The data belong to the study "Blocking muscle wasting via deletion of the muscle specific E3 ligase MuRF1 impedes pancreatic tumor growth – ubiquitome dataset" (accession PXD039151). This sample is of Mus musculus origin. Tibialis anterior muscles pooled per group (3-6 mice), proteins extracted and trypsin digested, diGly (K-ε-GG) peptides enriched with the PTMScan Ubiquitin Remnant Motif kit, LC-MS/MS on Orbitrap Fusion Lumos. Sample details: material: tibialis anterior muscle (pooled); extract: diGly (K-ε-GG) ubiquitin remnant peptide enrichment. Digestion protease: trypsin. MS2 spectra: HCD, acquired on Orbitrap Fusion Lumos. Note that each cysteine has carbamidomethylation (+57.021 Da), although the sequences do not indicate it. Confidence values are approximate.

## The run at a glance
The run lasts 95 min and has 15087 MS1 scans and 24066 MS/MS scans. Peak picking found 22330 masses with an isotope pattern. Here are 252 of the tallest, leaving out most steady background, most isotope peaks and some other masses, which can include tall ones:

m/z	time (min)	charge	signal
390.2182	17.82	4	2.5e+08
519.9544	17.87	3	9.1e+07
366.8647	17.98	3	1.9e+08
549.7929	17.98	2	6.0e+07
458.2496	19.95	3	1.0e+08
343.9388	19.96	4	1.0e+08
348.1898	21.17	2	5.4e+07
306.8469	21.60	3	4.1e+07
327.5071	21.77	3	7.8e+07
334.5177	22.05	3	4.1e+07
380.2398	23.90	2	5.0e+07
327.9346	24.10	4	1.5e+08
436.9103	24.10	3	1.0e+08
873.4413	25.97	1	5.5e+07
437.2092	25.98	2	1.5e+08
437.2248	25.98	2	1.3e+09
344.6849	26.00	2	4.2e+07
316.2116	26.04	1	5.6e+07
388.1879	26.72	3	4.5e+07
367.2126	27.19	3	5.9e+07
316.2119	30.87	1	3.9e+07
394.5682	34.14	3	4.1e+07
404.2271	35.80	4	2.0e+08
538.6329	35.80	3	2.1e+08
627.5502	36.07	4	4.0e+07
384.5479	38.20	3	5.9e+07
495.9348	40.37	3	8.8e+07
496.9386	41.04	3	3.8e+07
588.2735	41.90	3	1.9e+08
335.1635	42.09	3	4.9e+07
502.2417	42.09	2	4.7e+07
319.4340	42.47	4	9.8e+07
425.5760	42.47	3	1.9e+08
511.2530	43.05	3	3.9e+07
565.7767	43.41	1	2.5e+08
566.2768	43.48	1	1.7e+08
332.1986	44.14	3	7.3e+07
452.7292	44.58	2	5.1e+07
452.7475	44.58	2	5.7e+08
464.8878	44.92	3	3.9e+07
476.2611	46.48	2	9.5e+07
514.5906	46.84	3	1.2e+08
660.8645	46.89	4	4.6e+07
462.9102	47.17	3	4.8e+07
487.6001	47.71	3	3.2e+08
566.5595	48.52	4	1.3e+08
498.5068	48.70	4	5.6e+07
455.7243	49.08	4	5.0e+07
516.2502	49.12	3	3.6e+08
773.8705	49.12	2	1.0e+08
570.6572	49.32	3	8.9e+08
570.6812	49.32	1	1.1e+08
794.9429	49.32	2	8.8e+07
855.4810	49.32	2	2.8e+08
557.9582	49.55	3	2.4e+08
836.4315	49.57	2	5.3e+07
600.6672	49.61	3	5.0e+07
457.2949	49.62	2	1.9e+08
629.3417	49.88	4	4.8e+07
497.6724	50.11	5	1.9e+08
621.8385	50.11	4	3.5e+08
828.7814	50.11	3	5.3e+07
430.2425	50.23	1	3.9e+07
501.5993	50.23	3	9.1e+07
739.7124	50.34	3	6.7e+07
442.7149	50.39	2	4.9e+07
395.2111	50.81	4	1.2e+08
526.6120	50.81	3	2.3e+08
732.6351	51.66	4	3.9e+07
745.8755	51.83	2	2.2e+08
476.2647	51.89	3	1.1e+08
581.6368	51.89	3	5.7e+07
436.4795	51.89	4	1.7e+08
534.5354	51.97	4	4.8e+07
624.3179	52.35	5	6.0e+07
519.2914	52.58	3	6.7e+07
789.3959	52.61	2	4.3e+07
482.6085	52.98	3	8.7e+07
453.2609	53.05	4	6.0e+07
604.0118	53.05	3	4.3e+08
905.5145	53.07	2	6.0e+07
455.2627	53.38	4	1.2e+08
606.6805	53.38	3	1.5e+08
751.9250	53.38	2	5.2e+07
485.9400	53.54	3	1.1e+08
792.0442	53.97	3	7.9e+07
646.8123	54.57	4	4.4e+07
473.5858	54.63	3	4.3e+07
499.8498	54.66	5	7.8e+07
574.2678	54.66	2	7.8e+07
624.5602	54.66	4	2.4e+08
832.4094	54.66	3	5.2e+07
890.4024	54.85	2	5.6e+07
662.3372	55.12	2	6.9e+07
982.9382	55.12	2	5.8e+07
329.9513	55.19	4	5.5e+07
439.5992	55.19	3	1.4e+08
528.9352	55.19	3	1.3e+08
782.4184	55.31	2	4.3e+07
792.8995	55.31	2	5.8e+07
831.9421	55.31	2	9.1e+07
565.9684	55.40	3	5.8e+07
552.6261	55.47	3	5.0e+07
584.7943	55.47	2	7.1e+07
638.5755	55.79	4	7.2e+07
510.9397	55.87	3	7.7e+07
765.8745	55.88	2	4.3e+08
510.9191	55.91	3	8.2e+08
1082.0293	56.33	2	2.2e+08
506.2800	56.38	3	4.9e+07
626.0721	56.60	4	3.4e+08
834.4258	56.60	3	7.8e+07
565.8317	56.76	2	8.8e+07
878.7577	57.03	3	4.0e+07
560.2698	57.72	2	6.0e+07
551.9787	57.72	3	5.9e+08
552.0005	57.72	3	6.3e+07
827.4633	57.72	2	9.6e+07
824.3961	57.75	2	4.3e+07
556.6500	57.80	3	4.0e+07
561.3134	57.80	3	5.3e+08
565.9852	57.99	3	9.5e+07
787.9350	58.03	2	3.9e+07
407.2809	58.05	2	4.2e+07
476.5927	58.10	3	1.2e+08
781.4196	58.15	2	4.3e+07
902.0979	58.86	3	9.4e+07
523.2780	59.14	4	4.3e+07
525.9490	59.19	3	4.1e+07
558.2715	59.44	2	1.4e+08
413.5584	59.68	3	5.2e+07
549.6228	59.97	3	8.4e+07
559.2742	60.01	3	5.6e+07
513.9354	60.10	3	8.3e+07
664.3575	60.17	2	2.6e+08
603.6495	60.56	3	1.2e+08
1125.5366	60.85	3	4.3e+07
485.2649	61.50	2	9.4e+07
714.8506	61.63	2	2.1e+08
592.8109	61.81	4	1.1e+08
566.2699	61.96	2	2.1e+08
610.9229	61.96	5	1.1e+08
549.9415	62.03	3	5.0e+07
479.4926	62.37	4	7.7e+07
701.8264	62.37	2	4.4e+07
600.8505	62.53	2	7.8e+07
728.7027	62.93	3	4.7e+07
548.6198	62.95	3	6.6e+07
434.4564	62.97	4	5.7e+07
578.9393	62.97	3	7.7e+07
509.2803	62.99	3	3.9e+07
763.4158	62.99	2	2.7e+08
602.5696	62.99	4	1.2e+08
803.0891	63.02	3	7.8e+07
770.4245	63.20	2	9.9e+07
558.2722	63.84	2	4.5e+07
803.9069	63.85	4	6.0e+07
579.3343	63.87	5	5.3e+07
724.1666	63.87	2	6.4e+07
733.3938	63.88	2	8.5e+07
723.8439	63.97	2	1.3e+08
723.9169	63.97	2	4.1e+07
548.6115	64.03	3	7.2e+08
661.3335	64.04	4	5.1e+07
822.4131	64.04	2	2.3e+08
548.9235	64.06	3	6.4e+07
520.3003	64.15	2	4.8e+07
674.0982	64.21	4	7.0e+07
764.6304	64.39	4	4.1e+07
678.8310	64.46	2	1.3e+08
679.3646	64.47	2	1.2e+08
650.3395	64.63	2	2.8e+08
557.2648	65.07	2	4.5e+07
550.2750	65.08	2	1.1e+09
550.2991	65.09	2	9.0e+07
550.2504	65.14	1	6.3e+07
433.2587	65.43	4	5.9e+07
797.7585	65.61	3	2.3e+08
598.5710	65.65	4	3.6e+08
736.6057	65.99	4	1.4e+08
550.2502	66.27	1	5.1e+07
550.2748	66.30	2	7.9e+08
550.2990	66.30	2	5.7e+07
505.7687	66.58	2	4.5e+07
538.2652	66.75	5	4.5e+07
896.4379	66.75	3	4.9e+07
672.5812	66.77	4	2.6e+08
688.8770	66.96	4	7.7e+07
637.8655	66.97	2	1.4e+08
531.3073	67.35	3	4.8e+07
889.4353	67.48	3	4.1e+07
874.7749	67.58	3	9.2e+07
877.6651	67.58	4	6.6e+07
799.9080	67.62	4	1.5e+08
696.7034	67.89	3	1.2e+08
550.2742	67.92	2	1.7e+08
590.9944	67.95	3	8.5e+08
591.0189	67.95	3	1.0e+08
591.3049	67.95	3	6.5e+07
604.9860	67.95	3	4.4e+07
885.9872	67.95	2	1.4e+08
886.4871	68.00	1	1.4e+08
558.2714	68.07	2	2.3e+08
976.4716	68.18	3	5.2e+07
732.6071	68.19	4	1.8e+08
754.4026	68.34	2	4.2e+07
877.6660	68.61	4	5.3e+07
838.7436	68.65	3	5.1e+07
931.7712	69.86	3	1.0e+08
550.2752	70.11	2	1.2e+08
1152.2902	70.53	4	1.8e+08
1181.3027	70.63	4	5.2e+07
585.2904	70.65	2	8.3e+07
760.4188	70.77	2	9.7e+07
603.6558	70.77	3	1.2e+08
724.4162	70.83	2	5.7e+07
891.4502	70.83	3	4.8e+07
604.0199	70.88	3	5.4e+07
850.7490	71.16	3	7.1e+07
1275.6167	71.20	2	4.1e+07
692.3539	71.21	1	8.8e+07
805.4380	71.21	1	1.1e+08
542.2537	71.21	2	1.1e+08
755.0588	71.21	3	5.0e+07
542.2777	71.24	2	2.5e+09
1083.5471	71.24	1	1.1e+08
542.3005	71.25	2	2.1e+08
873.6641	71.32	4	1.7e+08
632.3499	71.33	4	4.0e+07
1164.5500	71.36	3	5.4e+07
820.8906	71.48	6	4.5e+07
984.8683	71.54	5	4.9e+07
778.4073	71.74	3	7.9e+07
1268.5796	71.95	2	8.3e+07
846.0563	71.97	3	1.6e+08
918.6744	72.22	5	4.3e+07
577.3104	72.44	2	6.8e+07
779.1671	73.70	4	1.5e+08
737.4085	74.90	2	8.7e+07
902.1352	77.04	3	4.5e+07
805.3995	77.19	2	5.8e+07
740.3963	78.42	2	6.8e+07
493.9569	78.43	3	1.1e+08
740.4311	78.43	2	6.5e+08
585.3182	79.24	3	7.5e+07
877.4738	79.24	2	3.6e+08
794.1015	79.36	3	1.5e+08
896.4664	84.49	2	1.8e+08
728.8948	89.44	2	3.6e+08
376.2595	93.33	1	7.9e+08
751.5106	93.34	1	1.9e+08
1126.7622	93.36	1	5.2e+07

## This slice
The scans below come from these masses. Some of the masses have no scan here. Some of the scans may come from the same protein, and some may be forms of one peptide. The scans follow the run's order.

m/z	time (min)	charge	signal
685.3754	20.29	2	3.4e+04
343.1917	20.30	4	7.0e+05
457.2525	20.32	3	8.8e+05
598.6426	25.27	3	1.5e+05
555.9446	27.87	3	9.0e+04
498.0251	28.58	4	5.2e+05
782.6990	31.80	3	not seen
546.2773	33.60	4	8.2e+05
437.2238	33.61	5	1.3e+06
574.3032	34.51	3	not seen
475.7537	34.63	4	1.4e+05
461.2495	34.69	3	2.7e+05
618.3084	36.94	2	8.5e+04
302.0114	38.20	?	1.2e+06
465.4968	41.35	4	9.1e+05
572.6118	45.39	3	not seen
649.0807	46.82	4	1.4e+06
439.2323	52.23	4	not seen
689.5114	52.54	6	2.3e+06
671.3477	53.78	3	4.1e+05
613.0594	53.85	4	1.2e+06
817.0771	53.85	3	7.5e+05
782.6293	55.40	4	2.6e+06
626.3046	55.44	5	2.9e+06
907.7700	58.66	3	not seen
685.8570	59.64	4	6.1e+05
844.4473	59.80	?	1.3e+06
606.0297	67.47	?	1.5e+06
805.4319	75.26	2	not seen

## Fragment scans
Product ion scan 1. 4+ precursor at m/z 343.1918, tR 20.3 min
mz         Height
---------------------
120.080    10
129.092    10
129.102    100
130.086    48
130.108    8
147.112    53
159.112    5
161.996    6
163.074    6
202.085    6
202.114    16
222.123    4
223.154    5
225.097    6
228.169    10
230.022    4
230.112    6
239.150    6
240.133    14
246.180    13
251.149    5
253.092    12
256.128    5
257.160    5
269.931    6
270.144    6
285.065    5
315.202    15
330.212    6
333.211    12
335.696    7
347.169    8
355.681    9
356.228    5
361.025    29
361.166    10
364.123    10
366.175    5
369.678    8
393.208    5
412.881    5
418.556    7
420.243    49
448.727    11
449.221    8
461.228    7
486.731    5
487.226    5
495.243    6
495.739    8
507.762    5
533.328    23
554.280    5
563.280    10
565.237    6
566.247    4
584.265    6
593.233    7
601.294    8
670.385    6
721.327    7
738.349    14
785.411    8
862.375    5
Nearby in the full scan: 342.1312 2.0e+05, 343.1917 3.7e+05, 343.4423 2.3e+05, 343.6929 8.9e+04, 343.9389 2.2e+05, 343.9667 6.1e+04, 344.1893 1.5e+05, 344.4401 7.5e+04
Identified fragments: 147.112 y1 +K | 246.180 y2 +V | 333.211 y3 +S | 420.243 y4 +S | 533.328 y5 +I | 670.385 y6 +H | 335.696 y6++ | 785.411 y7 +D | 393.208 y7++ | 507.762 y9++ +TQ | 228.169 b2 +VK | 356.228 b3 +Q | 129.102 y1-H2O | 130.086 y1-NH3 | 315.202 y3-H2O | 202.114 y4-NH3++ | 448.727 y8-NH3++ | 563.280 y10-NH3++ | 223.154 HI-CO internal | 225.097 DH-CO internal | 230.112 QT internal | 251.149 HI internal | 253.092 DH internal | 257.160 KQ internal | 366.175 DHI internal
Shortlist:
#1 VKQTQDHISSVK (99%)
Protein: Nebulin (Neb, A0A571BF58)

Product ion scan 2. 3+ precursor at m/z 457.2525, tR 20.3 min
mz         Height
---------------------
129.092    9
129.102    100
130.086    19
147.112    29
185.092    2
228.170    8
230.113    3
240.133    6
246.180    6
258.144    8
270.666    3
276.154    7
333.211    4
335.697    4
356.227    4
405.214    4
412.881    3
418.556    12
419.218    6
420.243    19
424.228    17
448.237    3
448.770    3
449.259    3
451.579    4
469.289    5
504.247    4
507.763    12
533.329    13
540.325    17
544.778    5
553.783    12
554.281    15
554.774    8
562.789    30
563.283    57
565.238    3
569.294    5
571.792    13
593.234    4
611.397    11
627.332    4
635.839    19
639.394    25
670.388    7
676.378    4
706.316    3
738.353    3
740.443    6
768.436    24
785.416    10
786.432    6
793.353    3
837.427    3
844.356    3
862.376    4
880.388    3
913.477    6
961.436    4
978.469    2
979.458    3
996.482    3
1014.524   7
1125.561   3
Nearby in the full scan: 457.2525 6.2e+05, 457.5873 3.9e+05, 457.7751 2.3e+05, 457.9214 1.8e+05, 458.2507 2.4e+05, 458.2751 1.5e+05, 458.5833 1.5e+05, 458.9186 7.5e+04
The same neutral mass as scan 1, in a different charge state and at about the same time. Recurring here: scan 1's y2, y3, y4, y5, y6, y6++, y7 and y9++.
Identified fragments: 147.112 y1 +K | 246.180 y2 +V | 333.211 y3 +S | 420.243 y4 +S | 533.329 y5 +I | 670.388 y6 +H | 335.697 y6++ | 785.416 y7 +D | 913.477 y8 +Q | 1014.524 y9 +T | 507.763 y9++ | 571.792 y10++ +Q | 635.839 y11++ +K | 424.228 y11+++ | 228.170 b2 +VK | 356.227 b3 +Q | 837.427 b7 | 419.218 b7++ | 562.789 b10++ +ISS | 129.102 y1-H2O | 130.086 y1-NH3 | 448.237 y8-H2O++ | 1125.561 y10-NH3 | 563.283 y10-NH3++ | 627.332 y11-NH3++ | 553.783 b10-H2O++ | 554.281 b10-NH3++ | 451.579 precursor-NH3+++ | 230.113 QT internal
Shortlist:
#1 VKQTQDHISSVK (99%)
Protein: Nebulin (Neb, A0A571BF58)

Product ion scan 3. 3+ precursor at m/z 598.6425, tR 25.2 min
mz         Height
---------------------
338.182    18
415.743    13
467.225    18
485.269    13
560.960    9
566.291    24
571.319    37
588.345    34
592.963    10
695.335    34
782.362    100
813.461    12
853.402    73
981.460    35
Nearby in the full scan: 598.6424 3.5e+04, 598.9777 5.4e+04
Identified fragments: 338.182 y2 +YR | 467.225 y3 +E | 566.291 y4 +V | 695.335 y5 +E | 782.362 y6 +S | 853.402 y7 +A | 981.460 y8 +Q | 571.319 b6 | 813.461 b7 +K(+114.04) | 592.963 precursor-NH3+++
Shortlist:
#1 KATQAAK(+114.04)QASEVEYR (99%)
Protein: Nebulin (Neb, A0A571BF58)

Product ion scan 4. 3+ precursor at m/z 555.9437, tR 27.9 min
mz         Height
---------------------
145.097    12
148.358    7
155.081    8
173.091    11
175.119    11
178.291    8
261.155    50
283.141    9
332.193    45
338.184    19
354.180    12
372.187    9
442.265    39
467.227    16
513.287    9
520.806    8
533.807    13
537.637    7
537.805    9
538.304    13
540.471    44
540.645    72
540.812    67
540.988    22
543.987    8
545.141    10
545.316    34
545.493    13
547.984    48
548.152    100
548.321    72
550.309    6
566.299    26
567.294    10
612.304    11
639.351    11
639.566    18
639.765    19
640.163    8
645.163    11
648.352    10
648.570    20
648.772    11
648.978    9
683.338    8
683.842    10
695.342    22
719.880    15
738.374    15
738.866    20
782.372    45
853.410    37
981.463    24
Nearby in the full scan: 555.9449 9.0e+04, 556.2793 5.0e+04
Against scan 3, this peptide measures about 128.10 Da lighter. Shared peaks include scan 3's y2, y3, y4, y5, y6, y7 and y8.
Identified fragments: 175.119 y1 +R | 338.184 y2 +Y | 467.227 y3 +E | 566.299 y4 +V | 695.342 y5 +E | 782.372 y6 +S | 853.410 y7 +A | 981.463 y8 +Q | 612.304 y9++ +K(+114.04) | 683.338 y11++ +AA | 173.091 b2 +AT | 372.187 b4 +QA | 738.374 y12-H2O++ | 738.866 y12-NH3++ | 155.081 b2-H2O | 283.141 b3-H2O | 354.180 b4-H2O | 145.097 a2 | 683.842 y11++ isotope
Shortlist:
#1 ATQAAK(+114.04)QASEVEYR (99%)
Protein: Nebulin (Neb, A0A571BF58)

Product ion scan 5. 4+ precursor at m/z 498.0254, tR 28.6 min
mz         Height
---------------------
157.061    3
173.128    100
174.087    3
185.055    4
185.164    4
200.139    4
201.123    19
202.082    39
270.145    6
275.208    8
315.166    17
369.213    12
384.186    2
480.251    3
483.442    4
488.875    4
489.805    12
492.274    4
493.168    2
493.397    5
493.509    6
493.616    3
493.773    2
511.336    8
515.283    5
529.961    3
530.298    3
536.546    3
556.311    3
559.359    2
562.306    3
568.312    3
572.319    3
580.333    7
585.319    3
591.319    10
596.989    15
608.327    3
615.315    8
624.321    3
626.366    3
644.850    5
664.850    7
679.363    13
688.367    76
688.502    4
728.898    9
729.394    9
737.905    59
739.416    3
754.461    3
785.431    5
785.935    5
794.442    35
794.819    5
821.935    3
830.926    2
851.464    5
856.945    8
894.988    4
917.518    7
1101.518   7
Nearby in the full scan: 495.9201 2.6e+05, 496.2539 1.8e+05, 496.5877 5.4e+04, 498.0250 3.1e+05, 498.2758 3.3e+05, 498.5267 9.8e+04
Identified fragments: 275.208 y2 +KK | 511.336 y4 +HV | 626.366 y5 +D | 754.461 y6 +K | 917.518 y7 +Y | 580.333 y9++ +NK | 644.850 y10++ +E | 688.367 y11++ +S | 737.905 y12++ +V | 492.274 y12+++ | 794.442 y13++ +L | 529.961 y13+++ | 851.464 y14++ +N | 894.988 y15++ +S | 596.989 y15+++ | 201.123 b2 +TV | 515.283 b5 +SNL | 369.213 y6-NH3++ | 679.363 y11-H2O++ | 728.898 y12-H2O++ | 729.394 y12-NH3++ | 785.431 y13-H2O++ | 785.935 y13-NH3++ | 270.145 b3-H2O | 384.186 b4-H2O | 173.128 a2 | 493.773 precursor-NH3++++ | 174.087 SN-CO internal | 202.082 SN internal | 315.166 SNL internal | 530.298 y13+++ isotope
Shortlist:
#1 TVSNLVSENKYKDHVKK (99%)
Protein: Nebulin (Neb, A0A571BF58)

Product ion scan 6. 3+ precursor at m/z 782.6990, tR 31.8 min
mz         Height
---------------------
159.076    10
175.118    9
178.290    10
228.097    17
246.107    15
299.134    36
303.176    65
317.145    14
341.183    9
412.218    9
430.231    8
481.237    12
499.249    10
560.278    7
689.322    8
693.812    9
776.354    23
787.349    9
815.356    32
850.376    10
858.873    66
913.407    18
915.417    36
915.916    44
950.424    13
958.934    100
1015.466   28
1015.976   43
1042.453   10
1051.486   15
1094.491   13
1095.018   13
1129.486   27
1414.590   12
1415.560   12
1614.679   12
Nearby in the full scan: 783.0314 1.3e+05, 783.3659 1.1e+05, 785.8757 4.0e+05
Identified fragments: 175.118 y1 +R | 303.176 y2 +Q | 560.278 y5 +AAD | 689.322 y6 +E | 776.354 y7 +S | 913.407 y8 +H | 1042.453 y9 +E | 1129.486 y10 +S | 693.812 y12++ +EK | 815.356 y15++ +GGE | 858.873 y16++ +S | 915.417 y17++ +I | 958.934 y18++ +S | 1015.466 y19++ +L | 1094.491 y21++ +SA | 159.076 b2 +SA | 246.107 b3 +S | 317.145 b4 +A | 430.231 b5 +L | 850.376 y16-NH3++ | 950.424 y18-NH3++ | 228.097 b3-H2O | 299.134 b4-H2O | 412.218 b5-H2O | 499.249 b6-H2O | 915.916 y17++ isotope | 1015.976 y19++ isotope
Shortlist:
#1 SASALSISGGEEKSEHSEAADQR (99%)
Protein: Nebulin (Neb, A0A571BF58)

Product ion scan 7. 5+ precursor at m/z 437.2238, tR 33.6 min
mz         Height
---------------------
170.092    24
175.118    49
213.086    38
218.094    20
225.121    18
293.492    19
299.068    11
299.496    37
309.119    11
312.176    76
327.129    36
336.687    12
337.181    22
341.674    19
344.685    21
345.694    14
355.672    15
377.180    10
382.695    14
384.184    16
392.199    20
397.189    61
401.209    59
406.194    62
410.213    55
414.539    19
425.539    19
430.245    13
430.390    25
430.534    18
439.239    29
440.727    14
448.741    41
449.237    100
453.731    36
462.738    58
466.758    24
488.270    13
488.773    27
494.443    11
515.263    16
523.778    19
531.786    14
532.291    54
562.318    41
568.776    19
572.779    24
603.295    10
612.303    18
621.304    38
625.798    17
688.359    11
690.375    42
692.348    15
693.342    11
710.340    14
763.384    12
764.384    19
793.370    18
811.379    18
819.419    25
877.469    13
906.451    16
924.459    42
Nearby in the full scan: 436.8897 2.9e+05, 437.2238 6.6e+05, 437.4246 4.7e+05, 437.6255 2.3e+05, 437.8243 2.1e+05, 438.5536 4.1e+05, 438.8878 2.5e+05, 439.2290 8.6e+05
Identified fragments: 175.118 y1 +R | 312.176 y2 +H | 449.237 y3 +H | 225.121 y3++ | 562.318 y4 +L | 690.375 y5 +Q | 345.694 y5++ | 819.419 y6 +E | 466.758 y7++ +L | 523.778 y8++ +N | 410.213 b4 | 710.340 b6 +YH | 355.672 b6++ | 811.379 b7 +T | 406.194 b7++ | 924.459 b8 +I | 462.738 b8++ | 568.776 b10++ +PD | 625.798 b11++ +N | 337.181 y5-NH3++ | 401.209 y6-H2O++ | 515.263 y8-NH3++ | 572.779 y9-NH3++ | 621.304 y10-NH3++ | 392.199 b4-H2O | 793.370 b7-H2O | 397.189 b7-H2O++ | 906.451 b8-H2O | 453.731 b8-H2O++ | 213.086 PD internal | 327.129 PDN internal
Shortlist:
#1 SKGHYHTIPDNLEQLHHR (99%)
Protein: Nebulin (Neb, A0A571BF58)

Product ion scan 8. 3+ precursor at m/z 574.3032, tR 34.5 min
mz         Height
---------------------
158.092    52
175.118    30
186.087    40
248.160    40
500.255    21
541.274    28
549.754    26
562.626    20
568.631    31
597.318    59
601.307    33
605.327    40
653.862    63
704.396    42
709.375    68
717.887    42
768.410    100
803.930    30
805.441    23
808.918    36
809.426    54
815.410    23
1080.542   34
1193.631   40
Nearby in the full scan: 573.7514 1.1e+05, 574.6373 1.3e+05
Identified fragments: 175.118 y1 +R | 1080.542 y7 | 1193.631 y8 +L | 597.318 y8++ | 653.862 y9++ +I | 717.887 y10++ +Q | 768.410 y11++ +T | 803.930 y12++ +A | 186.087 b2 +NA | 709.375 y10-NH3++ | 158.092 a2 | 568.631 precursor-NH3+++
Shortlist:
#1 NATQILNEK(+114.04)EYKR (70%)
#2 NATQILNEKEYK(+114.04)R (30%)
Protein: Nebulin (Neb, A0A571BF58)

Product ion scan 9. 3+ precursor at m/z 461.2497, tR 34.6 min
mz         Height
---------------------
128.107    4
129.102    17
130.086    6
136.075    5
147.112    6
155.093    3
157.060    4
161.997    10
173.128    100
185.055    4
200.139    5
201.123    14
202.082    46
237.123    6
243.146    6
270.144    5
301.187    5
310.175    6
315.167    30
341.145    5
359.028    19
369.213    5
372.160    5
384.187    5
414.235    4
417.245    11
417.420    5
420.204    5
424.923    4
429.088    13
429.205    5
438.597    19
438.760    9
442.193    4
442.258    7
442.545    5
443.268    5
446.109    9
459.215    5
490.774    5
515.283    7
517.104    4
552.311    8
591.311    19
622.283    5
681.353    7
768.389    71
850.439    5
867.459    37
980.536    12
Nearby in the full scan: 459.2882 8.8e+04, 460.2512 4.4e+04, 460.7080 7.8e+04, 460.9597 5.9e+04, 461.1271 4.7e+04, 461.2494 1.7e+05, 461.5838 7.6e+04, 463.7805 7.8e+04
Compared with scan 5, this peptide measures about 607.35 Da lighter. Shared peaks include scan 5's b2 and b5. Shifted by that mass, divided by the ion's charge: that scan's y6 to 147.112 (y1 here), y7 to 310.175 (y2 here), y13++ to 490.774 (y8++ here), y15++ to 591.311 (y10++ here).
Identified fragments: 147.112 y1 +K | 310.175 y2 +Y | 552.311 y4 +NK | 681.353 y5 +E | 768.389 y6 +S | 867.459 y7 +V | 980.536 y8 +L | 490.774 y8++ | 591.311 y10++ +SN | 201.123 b2 +TV | 515.283 b5 +SNL | 129.102 y1-H2O | 130.086 y1-NH3 | 850.439 y7-NH3 | 270.144 b3-H2O | 384.187 b4-H2O | 173.128 a2 | 202.082 SN internal | 243.146 NK internal | 315.167 SNL internal | 414.235 VSNL internal | 459.215 SENK internal | 136.075 Y immonium
Shortlist:
#1 TVSNLVSENKYK (99%)
Protein: Nebulin (Neb, A0A571BF58)

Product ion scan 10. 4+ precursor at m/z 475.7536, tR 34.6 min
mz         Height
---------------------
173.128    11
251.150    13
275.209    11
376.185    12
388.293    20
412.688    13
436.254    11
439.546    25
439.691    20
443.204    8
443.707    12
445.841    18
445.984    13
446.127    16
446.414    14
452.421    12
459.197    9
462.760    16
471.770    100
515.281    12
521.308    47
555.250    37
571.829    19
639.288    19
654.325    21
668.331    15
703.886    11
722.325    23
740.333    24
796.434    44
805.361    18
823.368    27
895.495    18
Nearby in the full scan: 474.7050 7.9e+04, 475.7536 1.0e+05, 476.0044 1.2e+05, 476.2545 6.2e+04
Identified fragments: 275.209 y2 +KK | 388.293 y3 +I | 436.254 y7++ | 471.770 y8++ +A | 521.308 y9++ +V | 571.829 y10++ +T | 703.886 y12++ +YT | 515.281 y13+++ +H | 639.288 b5-H2O | 740.333 b6-H2O | 251.150 LH internal
Shortlist:
#1 ENLHYTTVADRPDIKK (99%)
Protein: Nebulin (Neb, A0A571BF58)

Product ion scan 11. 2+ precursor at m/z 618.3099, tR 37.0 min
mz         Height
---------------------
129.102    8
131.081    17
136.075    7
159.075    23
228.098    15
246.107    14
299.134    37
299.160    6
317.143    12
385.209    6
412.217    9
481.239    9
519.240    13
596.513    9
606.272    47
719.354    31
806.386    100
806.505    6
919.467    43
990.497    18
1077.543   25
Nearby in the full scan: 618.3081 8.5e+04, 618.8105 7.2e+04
Compared with scan 6, this peptide measures about 1110.47 Da lighter. Recurring here: scan 6's b2, b3 and b4.
Identified fragments: 519.240 y5 | 606.272 y6 +S | 719.354 y7 +I | 806.386 y8 +S | 919.467 y9 +L | 990.497 y10 +A | 1077.543 y11 +S | 159.075 b2 +SA | 246.107 b3 +S | 317.143 b4 +A | 129.102 y1-H2O | 228.098 b3-H2O | 299.134 b4-H2O | 412.217 b5-H2O | 131.081 a2
Shortlist:
#1 SASALSISGGEEK (99%)
Protein: Nebulin (Neb, A0A571BF58)

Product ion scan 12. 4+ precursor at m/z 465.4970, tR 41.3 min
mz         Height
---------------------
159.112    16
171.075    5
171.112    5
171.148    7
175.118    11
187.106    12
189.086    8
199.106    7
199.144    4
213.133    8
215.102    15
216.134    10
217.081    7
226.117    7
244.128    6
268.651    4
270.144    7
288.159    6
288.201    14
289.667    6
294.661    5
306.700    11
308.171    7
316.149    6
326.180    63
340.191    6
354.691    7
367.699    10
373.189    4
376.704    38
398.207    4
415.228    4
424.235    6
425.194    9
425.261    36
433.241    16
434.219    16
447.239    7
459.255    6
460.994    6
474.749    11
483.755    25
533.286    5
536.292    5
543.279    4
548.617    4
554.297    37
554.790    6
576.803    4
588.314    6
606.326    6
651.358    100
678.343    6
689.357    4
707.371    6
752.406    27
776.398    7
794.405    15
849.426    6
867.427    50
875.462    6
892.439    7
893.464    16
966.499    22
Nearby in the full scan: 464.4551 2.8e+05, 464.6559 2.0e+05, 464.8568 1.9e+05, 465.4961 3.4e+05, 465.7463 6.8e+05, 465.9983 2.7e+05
Identified fragments: 175.118 y1 +R | 288.201 y2 +L | 425.261 y3 +H | 213.133 y3++ | 554.297 y4 +E | 651.358 y5 +P | 326.180 y5++ | 752.406 y6 +T | 376.704 y6++ | 867.427 y7 +D | 434.219 y7++ | 966.499 y8 +V | 483.755 y8++ | 533.286 y9++ +V | 576.803 y10++ +S | 548.617 y14+++ | 216.134 b2 +SK | 459.255 b4 +DK | 606.326 b5 +F | 707.371 b6 +T | 794.405 b7 +S | 893.464 b8 +V | 447.239 b8++ | 536.292 y4-H2O | 268.651 y4-H2O++ | 367.699 y6-H2O++ | 849.426 y7-H2O | 474.749 y8-H2O++ | 199.106 b2-NH3 | 588.314 b5-H2O | 294.661 b5-H2O++ | 689.357 b6-H2O | 776.398 b7-H2O | 875.462 b8-H2O | 460.994 precursor-H2O++++ | 159.112 SV-CO internal | 171.075 TS-H2O internal | 171.148 VV-CO internal | 187.106 SV internal | 189.086 TS internal | 199.144 VV internal | 215.102 VD internal | 217.081 DT internal | 244.128 KD internal | 316.149 VDT internal
Shortlist:
#1 SKDKFTSVVDTPEHLR (99%)
Protein: Nebulin (Neb, A0A571BF58)

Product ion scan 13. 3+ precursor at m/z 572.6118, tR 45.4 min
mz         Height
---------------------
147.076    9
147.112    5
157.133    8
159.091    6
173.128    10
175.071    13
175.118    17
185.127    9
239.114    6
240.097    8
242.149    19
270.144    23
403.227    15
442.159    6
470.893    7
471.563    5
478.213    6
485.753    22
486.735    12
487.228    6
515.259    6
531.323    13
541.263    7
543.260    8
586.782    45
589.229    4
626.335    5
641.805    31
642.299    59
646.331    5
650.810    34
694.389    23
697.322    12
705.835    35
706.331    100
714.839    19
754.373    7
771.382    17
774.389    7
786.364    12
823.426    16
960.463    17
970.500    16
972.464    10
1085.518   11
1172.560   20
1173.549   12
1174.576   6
Identified fragments: 175.118 y1 +R | 403.227 y3 +LD | 531.323 y4 +K | 694.389 y5 +Y | 823.426 y6 +E | 970.500 y7 +F | 485.753 y7++ | 1085.518 y8 +D | 543.260 y8++ | 1172.560 y9 +S | 586.782 y9++ | 650.810 y10++ +Q | 714.839 y11++ +Q | 771.382 y12++ +L | 175.071 b2 +SS | 641.805 y10-H2O++ | 642.299 y10-NH3++ | 705.835 y11-H2O++ | 706.331 y11-NH3++ | 270.144 b3-H2O | 147.076 a2 | 242.149 LQ internal
Shortlist:
#1 SSLQQSDFEYKLDR (99%)
Protein: Nebulin (Neb, A0A571BF58)

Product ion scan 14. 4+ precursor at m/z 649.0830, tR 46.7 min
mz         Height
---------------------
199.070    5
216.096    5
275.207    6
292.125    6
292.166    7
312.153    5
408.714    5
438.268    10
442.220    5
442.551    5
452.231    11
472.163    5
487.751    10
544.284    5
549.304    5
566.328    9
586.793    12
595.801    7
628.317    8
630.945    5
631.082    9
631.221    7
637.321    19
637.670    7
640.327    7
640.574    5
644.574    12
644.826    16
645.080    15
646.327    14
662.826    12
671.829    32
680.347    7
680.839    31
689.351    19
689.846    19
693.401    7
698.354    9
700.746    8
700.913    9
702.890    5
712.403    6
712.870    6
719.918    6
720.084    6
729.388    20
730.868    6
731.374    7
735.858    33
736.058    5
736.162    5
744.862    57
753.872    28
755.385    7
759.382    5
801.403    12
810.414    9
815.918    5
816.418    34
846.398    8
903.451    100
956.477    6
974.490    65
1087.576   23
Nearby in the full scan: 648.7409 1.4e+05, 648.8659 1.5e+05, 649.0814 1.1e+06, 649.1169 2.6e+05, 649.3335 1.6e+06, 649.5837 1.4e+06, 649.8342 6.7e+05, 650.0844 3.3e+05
Identified fragments: 275.207 y2 +KK | 438.268 y3 +Y | 566.328 y4 +Q | 729.388 y5 +Y | 816.418 y6 +S | 408.714 y6++ | 903.451 y7 +S | 452.231 y7++ | 974.490 y8 +A | 487.751 y8++ | 1087.576 y9 +L | 544.284 y9++ | 759.382 y13++ | 815.918 y14++ +L | 755.385 y19+++ | 595.801 b10++ | 646.327 b11++ +T | 689.846 b12++ +S | 753.872 b13++ +Q | 810.414 b14++ +L | 549.304 y4-NH3 | 956.477 y8-H2O | 199.070 b2-H2O | 312.153 b3-H2O | 846.398 b7-H2O | 586.793 b10-H2O++ | 637.321 b11-H2O++ | 680.839 b12-H2O++ | 744.862 b13-H2O++ | 801.403 b14-H2O++ | 644.574 precursor-H2O++++ | 644.826 precursor-NH3++++ | 216.096 NT internal | 292.166 YK internal | 645.080 precursor-NH3++++ isotope
Shortlist:
#1 ESLIM(+15.99)HHVLNTSQLASSYQYKK (99%)
Protein: Nebulin (Neb, A0A571BF58)

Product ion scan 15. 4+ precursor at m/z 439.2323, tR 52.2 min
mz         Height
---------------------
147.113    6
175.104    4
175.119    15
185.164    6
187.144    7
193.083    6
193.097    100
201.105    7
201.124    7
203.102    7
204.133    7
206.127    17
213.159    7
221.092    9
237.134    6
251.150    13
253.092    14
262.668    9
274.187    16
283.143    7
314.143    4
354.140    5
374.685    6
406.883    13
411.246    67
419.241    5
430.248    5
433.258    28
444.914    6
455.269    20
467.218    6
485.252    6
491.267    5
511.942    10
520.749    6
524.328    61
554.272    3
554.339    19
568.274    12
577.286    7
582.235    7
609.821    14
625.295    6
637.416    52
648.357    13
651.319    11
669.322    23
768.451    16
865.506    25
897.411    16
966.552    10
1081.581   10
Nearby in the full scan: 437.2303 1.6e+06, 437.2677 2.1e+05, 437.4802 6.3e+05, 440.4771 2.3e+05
Identified fragments: 175.119 y1 +R | 274.187 y2 +V | 411.246 y3 +H | 206.127 y3++ | 524.328 y4 +L | 262.668 y4++ | 637.416 y5 +L | 768.451 y6 +M | 865.506 y7 +P | 433.258 y7++ | 966.552 y8 +T | 1081.581 y9 +D | 609.821 y10++ +H | 406.883 y10+++ | 511.942 y13+++ +TTI | 221.092 b2 +GY | 193.097 a2 | 203.102 TT internal | 237.134 HV internal | 251.150 IH internal | 253.092 HD internal | 354.140 HDT internal | 455.269 PMLL internal
Shortlist:
#1 GYTTIHDTPMLLHVR (99%)
Protein: Nebulin (Neb, A0A571BF58)

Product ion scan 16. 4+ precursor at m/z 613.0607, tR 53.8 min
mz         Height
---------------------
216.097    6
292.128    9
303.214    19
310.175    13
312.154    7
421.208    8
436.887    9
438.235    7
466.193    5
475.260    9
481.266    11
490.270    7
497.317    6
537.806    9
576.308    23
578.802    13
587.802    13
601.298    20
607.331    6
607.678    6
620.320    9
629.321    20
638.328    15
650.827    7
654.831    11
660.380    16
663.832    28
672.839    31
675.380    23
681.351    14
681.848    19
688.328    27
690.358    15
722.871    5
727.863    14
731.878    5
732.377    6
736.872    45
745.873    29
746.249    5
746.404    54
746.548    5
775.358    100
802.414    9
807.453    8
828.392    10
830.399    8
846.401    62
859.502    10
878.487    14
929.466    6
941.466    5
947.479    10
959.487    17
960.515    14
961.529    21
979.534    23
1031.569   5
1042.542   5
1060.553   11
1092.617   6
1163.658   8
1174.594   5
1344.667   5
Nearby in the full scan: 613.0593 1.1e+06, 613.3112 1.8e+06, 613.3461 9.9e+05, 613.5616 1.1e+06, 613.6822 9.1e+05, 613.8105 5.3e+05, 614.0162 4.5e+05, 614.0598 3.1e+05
Identified fragments: 310.175 y2 +YK | 438.235 y3 +Q | 601.298 y4 +Y | 688.328 y5 +S | 775.358 y6 +S | 846.401 y7 +A | 959.487 y8 +L | 947.479 b8 | 1060.553 b9 +L | 1174.594 b10 +N | 587.802 b10++ | 638.328 b11++ +T | 681.848 b12++ +S | 745.873 b13++ +Q | 802.414 b14++ +L | 421.208 y3-NH3 | 828.392 y7-H2O | 941.466 y8-H2O | 312.154 b3-H2O | 830.399 b7-H2O | 929.466 b8-H2O | 1042.542 b9-H2O | 578.802 b10-H2O++ | 629.321 b11-H2O++ | 1344.667 b12-H2O | 672.839 b12-H2O++ | 736.872 b13-H2O++ | 216.097 NT internal | 292.128 YQ internal | 466.193 SSYQ internal
Shortlist:
#1 ESLIMHHVLNTSQLASSYQYK (99%)
Protein: Nebulin (Neb, A0A571BF58)
Further peaks fit a co-eluting peptide: RVIQYFATIAATGDLAK/3 at m/z 613.35, with 497.317 b4 | 660.380 b5 | 746.404 y8 | 807.453 b6 | 878.487 b7 | 979.534 b8 | 1031.569 y11 | 1092.617 b9 | 1163.658 b10

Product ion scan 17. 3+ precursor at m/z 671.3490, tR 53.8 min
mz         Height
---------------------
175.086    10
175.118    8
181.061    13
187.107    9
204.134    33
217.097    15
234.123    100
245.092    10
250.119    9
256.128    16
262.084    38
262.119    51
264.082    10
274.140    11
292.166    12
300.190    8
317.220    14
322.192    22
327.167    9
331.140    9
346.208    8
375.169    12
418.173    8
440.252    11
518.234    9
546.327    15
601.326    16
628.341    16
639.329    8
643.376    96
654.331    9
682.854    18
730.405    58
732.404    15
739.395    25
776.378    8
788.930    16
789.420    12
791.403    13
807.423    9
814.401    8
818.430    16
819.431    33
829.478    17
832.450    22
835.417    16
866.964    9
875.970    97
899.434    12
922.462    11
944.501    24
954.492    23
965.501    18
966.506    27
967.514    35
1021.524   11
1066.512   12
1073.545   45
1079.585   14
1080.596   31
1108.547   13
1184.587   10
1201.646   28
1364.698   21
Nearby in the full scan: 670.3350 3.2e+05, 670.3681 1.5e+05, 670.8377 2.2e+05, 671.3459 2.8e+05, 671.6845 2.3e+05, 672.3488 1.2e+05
Identified fragments: 204.134 y2 +GK | 317.220 y3 +I | 546.327 y6 +GTA | 643.376 y7 +P | 322.192 y7++ | 730.405 y8 +S | 829.478 y9 +V | 944.501 y10 +D | 1073.545 y11 +E | 1201.646 y12 +K | 601.326 y12++ | 1364.698 y13 +Y | 682.854 y13++ | 739.395 y14++ +L | 788.930 y15++ +V | 832.450 y16++ +S | 875.970 y17++ +S | 262.119 b2 +NF | 187.107 y2-NH3 | 300.190 y3-NH3 | 866.964 y17-H2O++ | 245.092 b2-NH3 | 331.140 b3-H2O | 418.173 b4-H2O | 518.234 b5-NH3 | 922.462 b8-NH3 | 234.123 a2 | 256.128 PGT internal | 274.140 SSV internal | 292.166 YK internal | 327.167 PGTA internal | 440.252 PGTAI internal
Shortlist:
#1 NFSSVLYKEDVSPGTAIGK (99%)
Protein: Nebulin (Neb, A0A571BF58)
Further peaks fit a co-eluting peptide: NM(+15.99)LFSGTNIAAGK/2 at m/z 670.34, with 262.084 b2 | 346.208 y4 | 375.169 b3 | 818.430 y9 | 965.501 y10

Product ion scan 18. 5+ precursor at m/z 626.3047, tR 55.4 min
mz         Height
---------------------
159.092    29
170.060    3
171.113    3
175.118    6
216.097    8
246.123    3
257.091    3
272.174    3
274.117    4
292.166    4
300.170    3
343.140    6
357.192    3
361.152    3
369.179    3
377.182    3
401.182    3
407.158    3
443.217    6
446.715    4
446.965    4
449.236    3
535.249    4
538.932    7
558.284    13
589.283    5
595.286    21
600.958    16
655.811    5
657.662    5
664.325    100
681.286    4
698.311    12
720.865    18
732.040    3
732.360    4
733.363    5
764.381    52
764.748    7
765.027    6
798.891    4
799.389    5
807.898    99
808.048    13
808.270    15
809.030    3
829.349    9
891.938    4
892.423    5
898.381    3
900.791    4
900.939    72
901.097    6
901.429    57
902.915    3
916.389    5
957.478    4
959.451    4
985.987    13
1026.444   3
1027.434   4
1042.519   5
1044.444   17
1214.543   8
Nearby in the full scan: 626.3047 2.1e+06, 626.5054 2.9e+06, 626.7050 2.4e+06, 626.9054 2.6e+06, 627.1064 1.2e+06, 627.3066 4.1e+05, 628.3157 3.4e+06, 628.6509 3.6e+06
Identified fragments: 175.118 y1 +R | 449.236 y3 +HH | 733.363 y5 +HF | 959.451 y7 +PE | 558.284 y8++ +R | 443.217 y10+++ +PD | 720.865 y11++ +I | 764.381 y12++ +S | 807.898 y13++ +S | 538.932 y13+++ | 600.958 y14+++ +W | 957.478 y15++ +I | 985.987 y16++ +G | 657.662 y16+++ | 1042.519 y17++ +L | 292.166 b2 +YK | 535.249 b4 +EN | 698.311 b5 +Y | 829.349 b6 +M | 916.389 b7 +S | 1044.444 b8 +Q | 1214.543 b10 +LG | 664.325 b11++ +I | 900.939 b15++ | 798.891 y13-H2O++ | 799.389 y13-NH3++ | 681.286 b5-NH3 | 898.381 b7-H2O | 1026.444 b8-H2O | 1027.434 b8-NH3 | 655.811 b11-NH3++ | 891.938 b15-H2O++ | 892.423 b15-NH3++ | 171.113 LG internal | 216.097 SQ internal | 246.123 WS-CO internal | 272.174 IW-CO internal | 274.117 WS internal | 300.170 IW internal | 343.140 WSS-H2O internal | 357.192 GIW internal | 361.152 WSS internal | 407.158 ENY internal | 595.286 PDRPE internal | 159.092 W immonium
Shortlist:
#1 YKENYMSQLGIWSSIPDRPEHFHHR (99%)
Protein: Nebulin (Neb, A0A571BF58)

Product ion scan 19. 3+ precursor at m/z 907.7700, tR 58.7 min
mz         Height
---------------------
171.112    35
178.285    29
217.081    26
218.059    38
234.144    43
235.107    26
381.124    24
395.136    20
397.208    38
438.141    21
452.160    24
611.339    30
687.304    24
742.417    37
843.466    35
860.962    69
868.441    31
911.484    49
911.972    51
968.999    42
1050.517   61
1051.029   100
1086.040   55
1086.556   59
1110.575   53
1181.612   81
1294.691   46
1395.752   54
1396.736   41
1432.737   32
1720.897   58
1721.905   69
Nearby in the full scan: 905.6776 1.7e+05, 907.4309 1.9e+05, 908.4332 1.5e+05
Identified fragments: 234.144 y2 +SK | 397.208 y3 +Y | 611.339 y5 +TL | 1110.575 y9 | 1181.612 y10 +A | 1294.691 y11 +L | 1395.752 y12 +T | 1720.897 y15 +PDL | 860.962 y15++ | 911.484 y16++ +T | 968.999 y17++ +D | 1050.517 y18++ +Y | 1086.040 y19++ +A | 171.112 b2 +GI | 217.081 DT internal | 218.059 GC internal | 235.107 YA internal | 381.124 GCY internal | 395.136 CYA internal | 452.160 GCYA internal | 1721.905 y15 isotope
Shortlist:
#1 GIGCYAYDTPDLTLAEQNKTLYSK (99%)
Protein: Nebulin (Neb, A0A571BF58)

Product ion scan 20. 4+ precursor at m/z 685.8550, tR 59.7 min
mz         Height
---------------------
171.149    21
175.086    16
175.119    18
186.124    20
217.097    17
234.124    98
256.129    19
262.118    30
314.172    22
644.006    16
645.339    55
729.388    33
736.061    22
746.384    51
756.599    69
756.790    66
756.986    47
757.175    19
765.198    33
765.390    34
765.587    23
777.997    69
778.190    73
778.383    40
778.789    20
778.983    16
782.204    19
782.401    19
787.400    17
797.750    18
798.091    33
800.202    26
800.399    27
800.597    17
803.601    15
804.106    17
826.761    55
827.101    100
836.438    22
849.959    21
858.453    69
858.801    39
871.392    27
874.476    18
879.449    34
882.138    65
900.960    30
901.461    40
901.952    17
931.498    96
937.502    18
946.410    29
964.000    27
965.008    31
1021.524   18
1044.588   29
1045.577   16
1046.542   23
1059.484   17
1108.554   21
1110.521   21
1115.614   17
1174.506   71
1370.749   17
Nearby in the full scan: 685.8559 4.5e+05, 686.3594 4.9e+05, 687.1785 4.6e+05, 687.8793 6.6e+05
Identified fragments: 175.119 y1 +R | 645.339 y5 | 746.384 y6 +T | 874.476 y7 +K | 931.498 y8 +G | 1044.588 y9 +I | 1115.614 y10 +A | 1370.749 y13 +PGT | 729.388 y14++ +S | 836.438 y16++ +DV | 900.960 y17++ +E | 965.008 y18++ +K | 1046.542 y19++ +Y | 797.750 y22+++ +SVL | 826.761 y23+++ +S | 262.118 b2 +NF | 314.172 y5-H2O++ | 234.124 a2 | 256.129 PGT internal | 798.091 y22+++ isotope | 827.101 y23+++ isotope | 901.461 y17++ isotope
Shortlist:
#1 NFSSVLYKEDVSPGTAIGKTPEMLR as its M+1 isotope (99%)
Protein: Nebulin (Neb, A0A571BF58)

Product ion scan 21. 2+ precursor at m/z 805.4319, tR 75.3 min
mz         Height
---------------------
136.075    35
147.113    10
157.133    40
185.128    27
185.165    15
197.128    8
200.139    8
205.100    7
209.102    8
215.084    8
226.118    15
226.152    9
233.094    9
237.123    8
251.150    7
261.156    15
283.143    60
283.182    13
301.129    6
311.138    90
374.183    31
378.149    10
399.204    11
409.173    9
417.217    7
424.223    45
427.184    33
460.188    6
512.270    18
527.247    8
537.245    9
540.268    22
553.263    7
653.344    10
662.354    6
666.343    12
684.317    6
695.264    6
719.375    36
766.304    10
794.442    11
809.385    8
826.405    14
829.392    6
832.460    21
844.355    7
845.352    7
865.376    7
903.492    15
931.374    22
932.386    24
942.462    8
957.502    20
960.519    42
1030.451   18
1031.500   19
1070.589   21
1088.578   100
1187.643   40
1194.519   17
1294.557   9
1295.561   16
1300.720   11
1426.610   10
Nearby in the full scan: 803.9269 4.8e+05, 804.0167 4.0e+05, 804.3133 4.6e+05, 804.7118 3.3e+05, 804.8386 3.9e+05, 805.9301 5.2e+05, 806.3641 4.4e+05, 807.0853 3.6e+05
Identified fragments: 147.113 y1 +K | 261.156 y2 +N | 424.223 y3 +Y | 553.263 y4 +E | 666.343 y5 +L | 794.442 y6 +K | 957.502 y7 +Y | 1070.589 y8 +L | 427.184 b4 | 540.268 b5 +I | 409.173 b4-H2O | 197.128 a2 | 512.270 a5 | 136.075 Y immonium
Shortlist:
#1 (-17.03)-QISDILYKLEYNK (90%)
Protein: Nebulin (Neb, A0A571BF58)
Further peaks fit a co-eluting peptide: YFLVGAGAIGCELLK/2 at m/z 805.93, with 311.138 b2 | 662.354 y5 | 719.375 y6 | 832.460 y7 | 960.519 y9 | 1088.578 y11 | 1187.643 y12

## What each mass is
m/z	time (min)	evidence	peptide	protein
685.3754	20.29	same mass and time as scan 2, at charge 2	VKQTQDHISSVK	Neb
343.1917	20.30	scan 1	VKQTQDHISSVK	Neb
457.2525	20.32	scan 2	VKQTQDHISSVK	Neb
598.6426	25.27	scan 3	KATQAAK(+114.04)QASEVEYR	Neb
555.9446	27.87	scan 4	ATQAAK(+114.04)QASEVEYR	Neb
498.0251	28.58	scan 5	TVSNLVSENKYKDHVKK	Neb
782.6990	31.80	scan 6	SASALSISGGEEKSEHSEAADQR	Neb
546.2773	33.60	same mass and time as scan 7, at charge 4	SKGHYHTIPDNLEQLHHR	Neb
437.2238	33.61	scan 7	SKGHYHTIPDNLEQLHHR	Neb
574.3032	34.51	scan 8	NATQILNEK(+114.04)EYKR (site uncertain)	Neb
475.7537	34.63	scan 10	ENLHYTTVADRPDIKK	Neb
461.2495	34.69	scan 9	TVSNLVSENKYK	Neb
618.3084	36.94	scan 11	SASALSISGGEEK	Neb
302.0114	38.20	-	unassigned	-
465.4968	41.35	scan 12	SKDKFTSVVDTPEHLR	Neb
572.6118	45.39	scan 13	SSLQQSDFEYKLDR	Neb
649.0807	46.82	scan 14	ESLIM(+15.99)HHVLNTSQLASSYQYKK	Neb
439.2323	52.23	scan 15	GYTTIHDTPMLLHVR	Neb
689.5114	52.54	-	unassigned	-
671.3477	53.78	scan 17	NFSSVLYKEDVSPGTAIGK	Neb
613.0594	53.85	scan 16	ESLIMHHVLNTSQLASSYQYK	Neb
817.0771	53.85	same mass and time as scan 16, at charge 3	ESLIMHHVLNTSQLASSYQYK	Neb
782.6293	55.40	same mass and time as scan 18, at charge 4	YKENYMSQLGIWSSIPDRPEHFHHR	Neb
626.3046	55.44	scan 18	YKENYMSQLGIWSSIPDRPEHFHHR	Neb
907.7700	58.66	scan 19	GIGCYAYDTPDLTLAEQNKTLYSK	Neb
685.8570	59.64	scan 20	NFSSVLYKEDVSPGTAIGKTPEMLR as its M+1 isotope	Neb
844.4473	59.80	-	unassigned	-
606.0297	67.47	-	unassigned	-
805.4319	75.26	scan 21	(-17.03)-QISDILYKLEYNK	Neb

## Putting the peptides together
- Scans 1, 2, 3, 4, 5, 6, 7, 8, 9, 10, 11, 12, 13, 14, 15, 16, 17, 18, 19, 20 and 21: 20 peptides of Nebulin (Neb, A0A571BF58). These scans cover residues 6025-6049, 6069-6092, 6207-6222, 6229-6241, 6246-6260, 6332-6345, 6401-6417, 6491-6520, 6607-6628, 6633-6650, 6760-6772, 6907-6943 and 7392-7414 of its 7523 residues.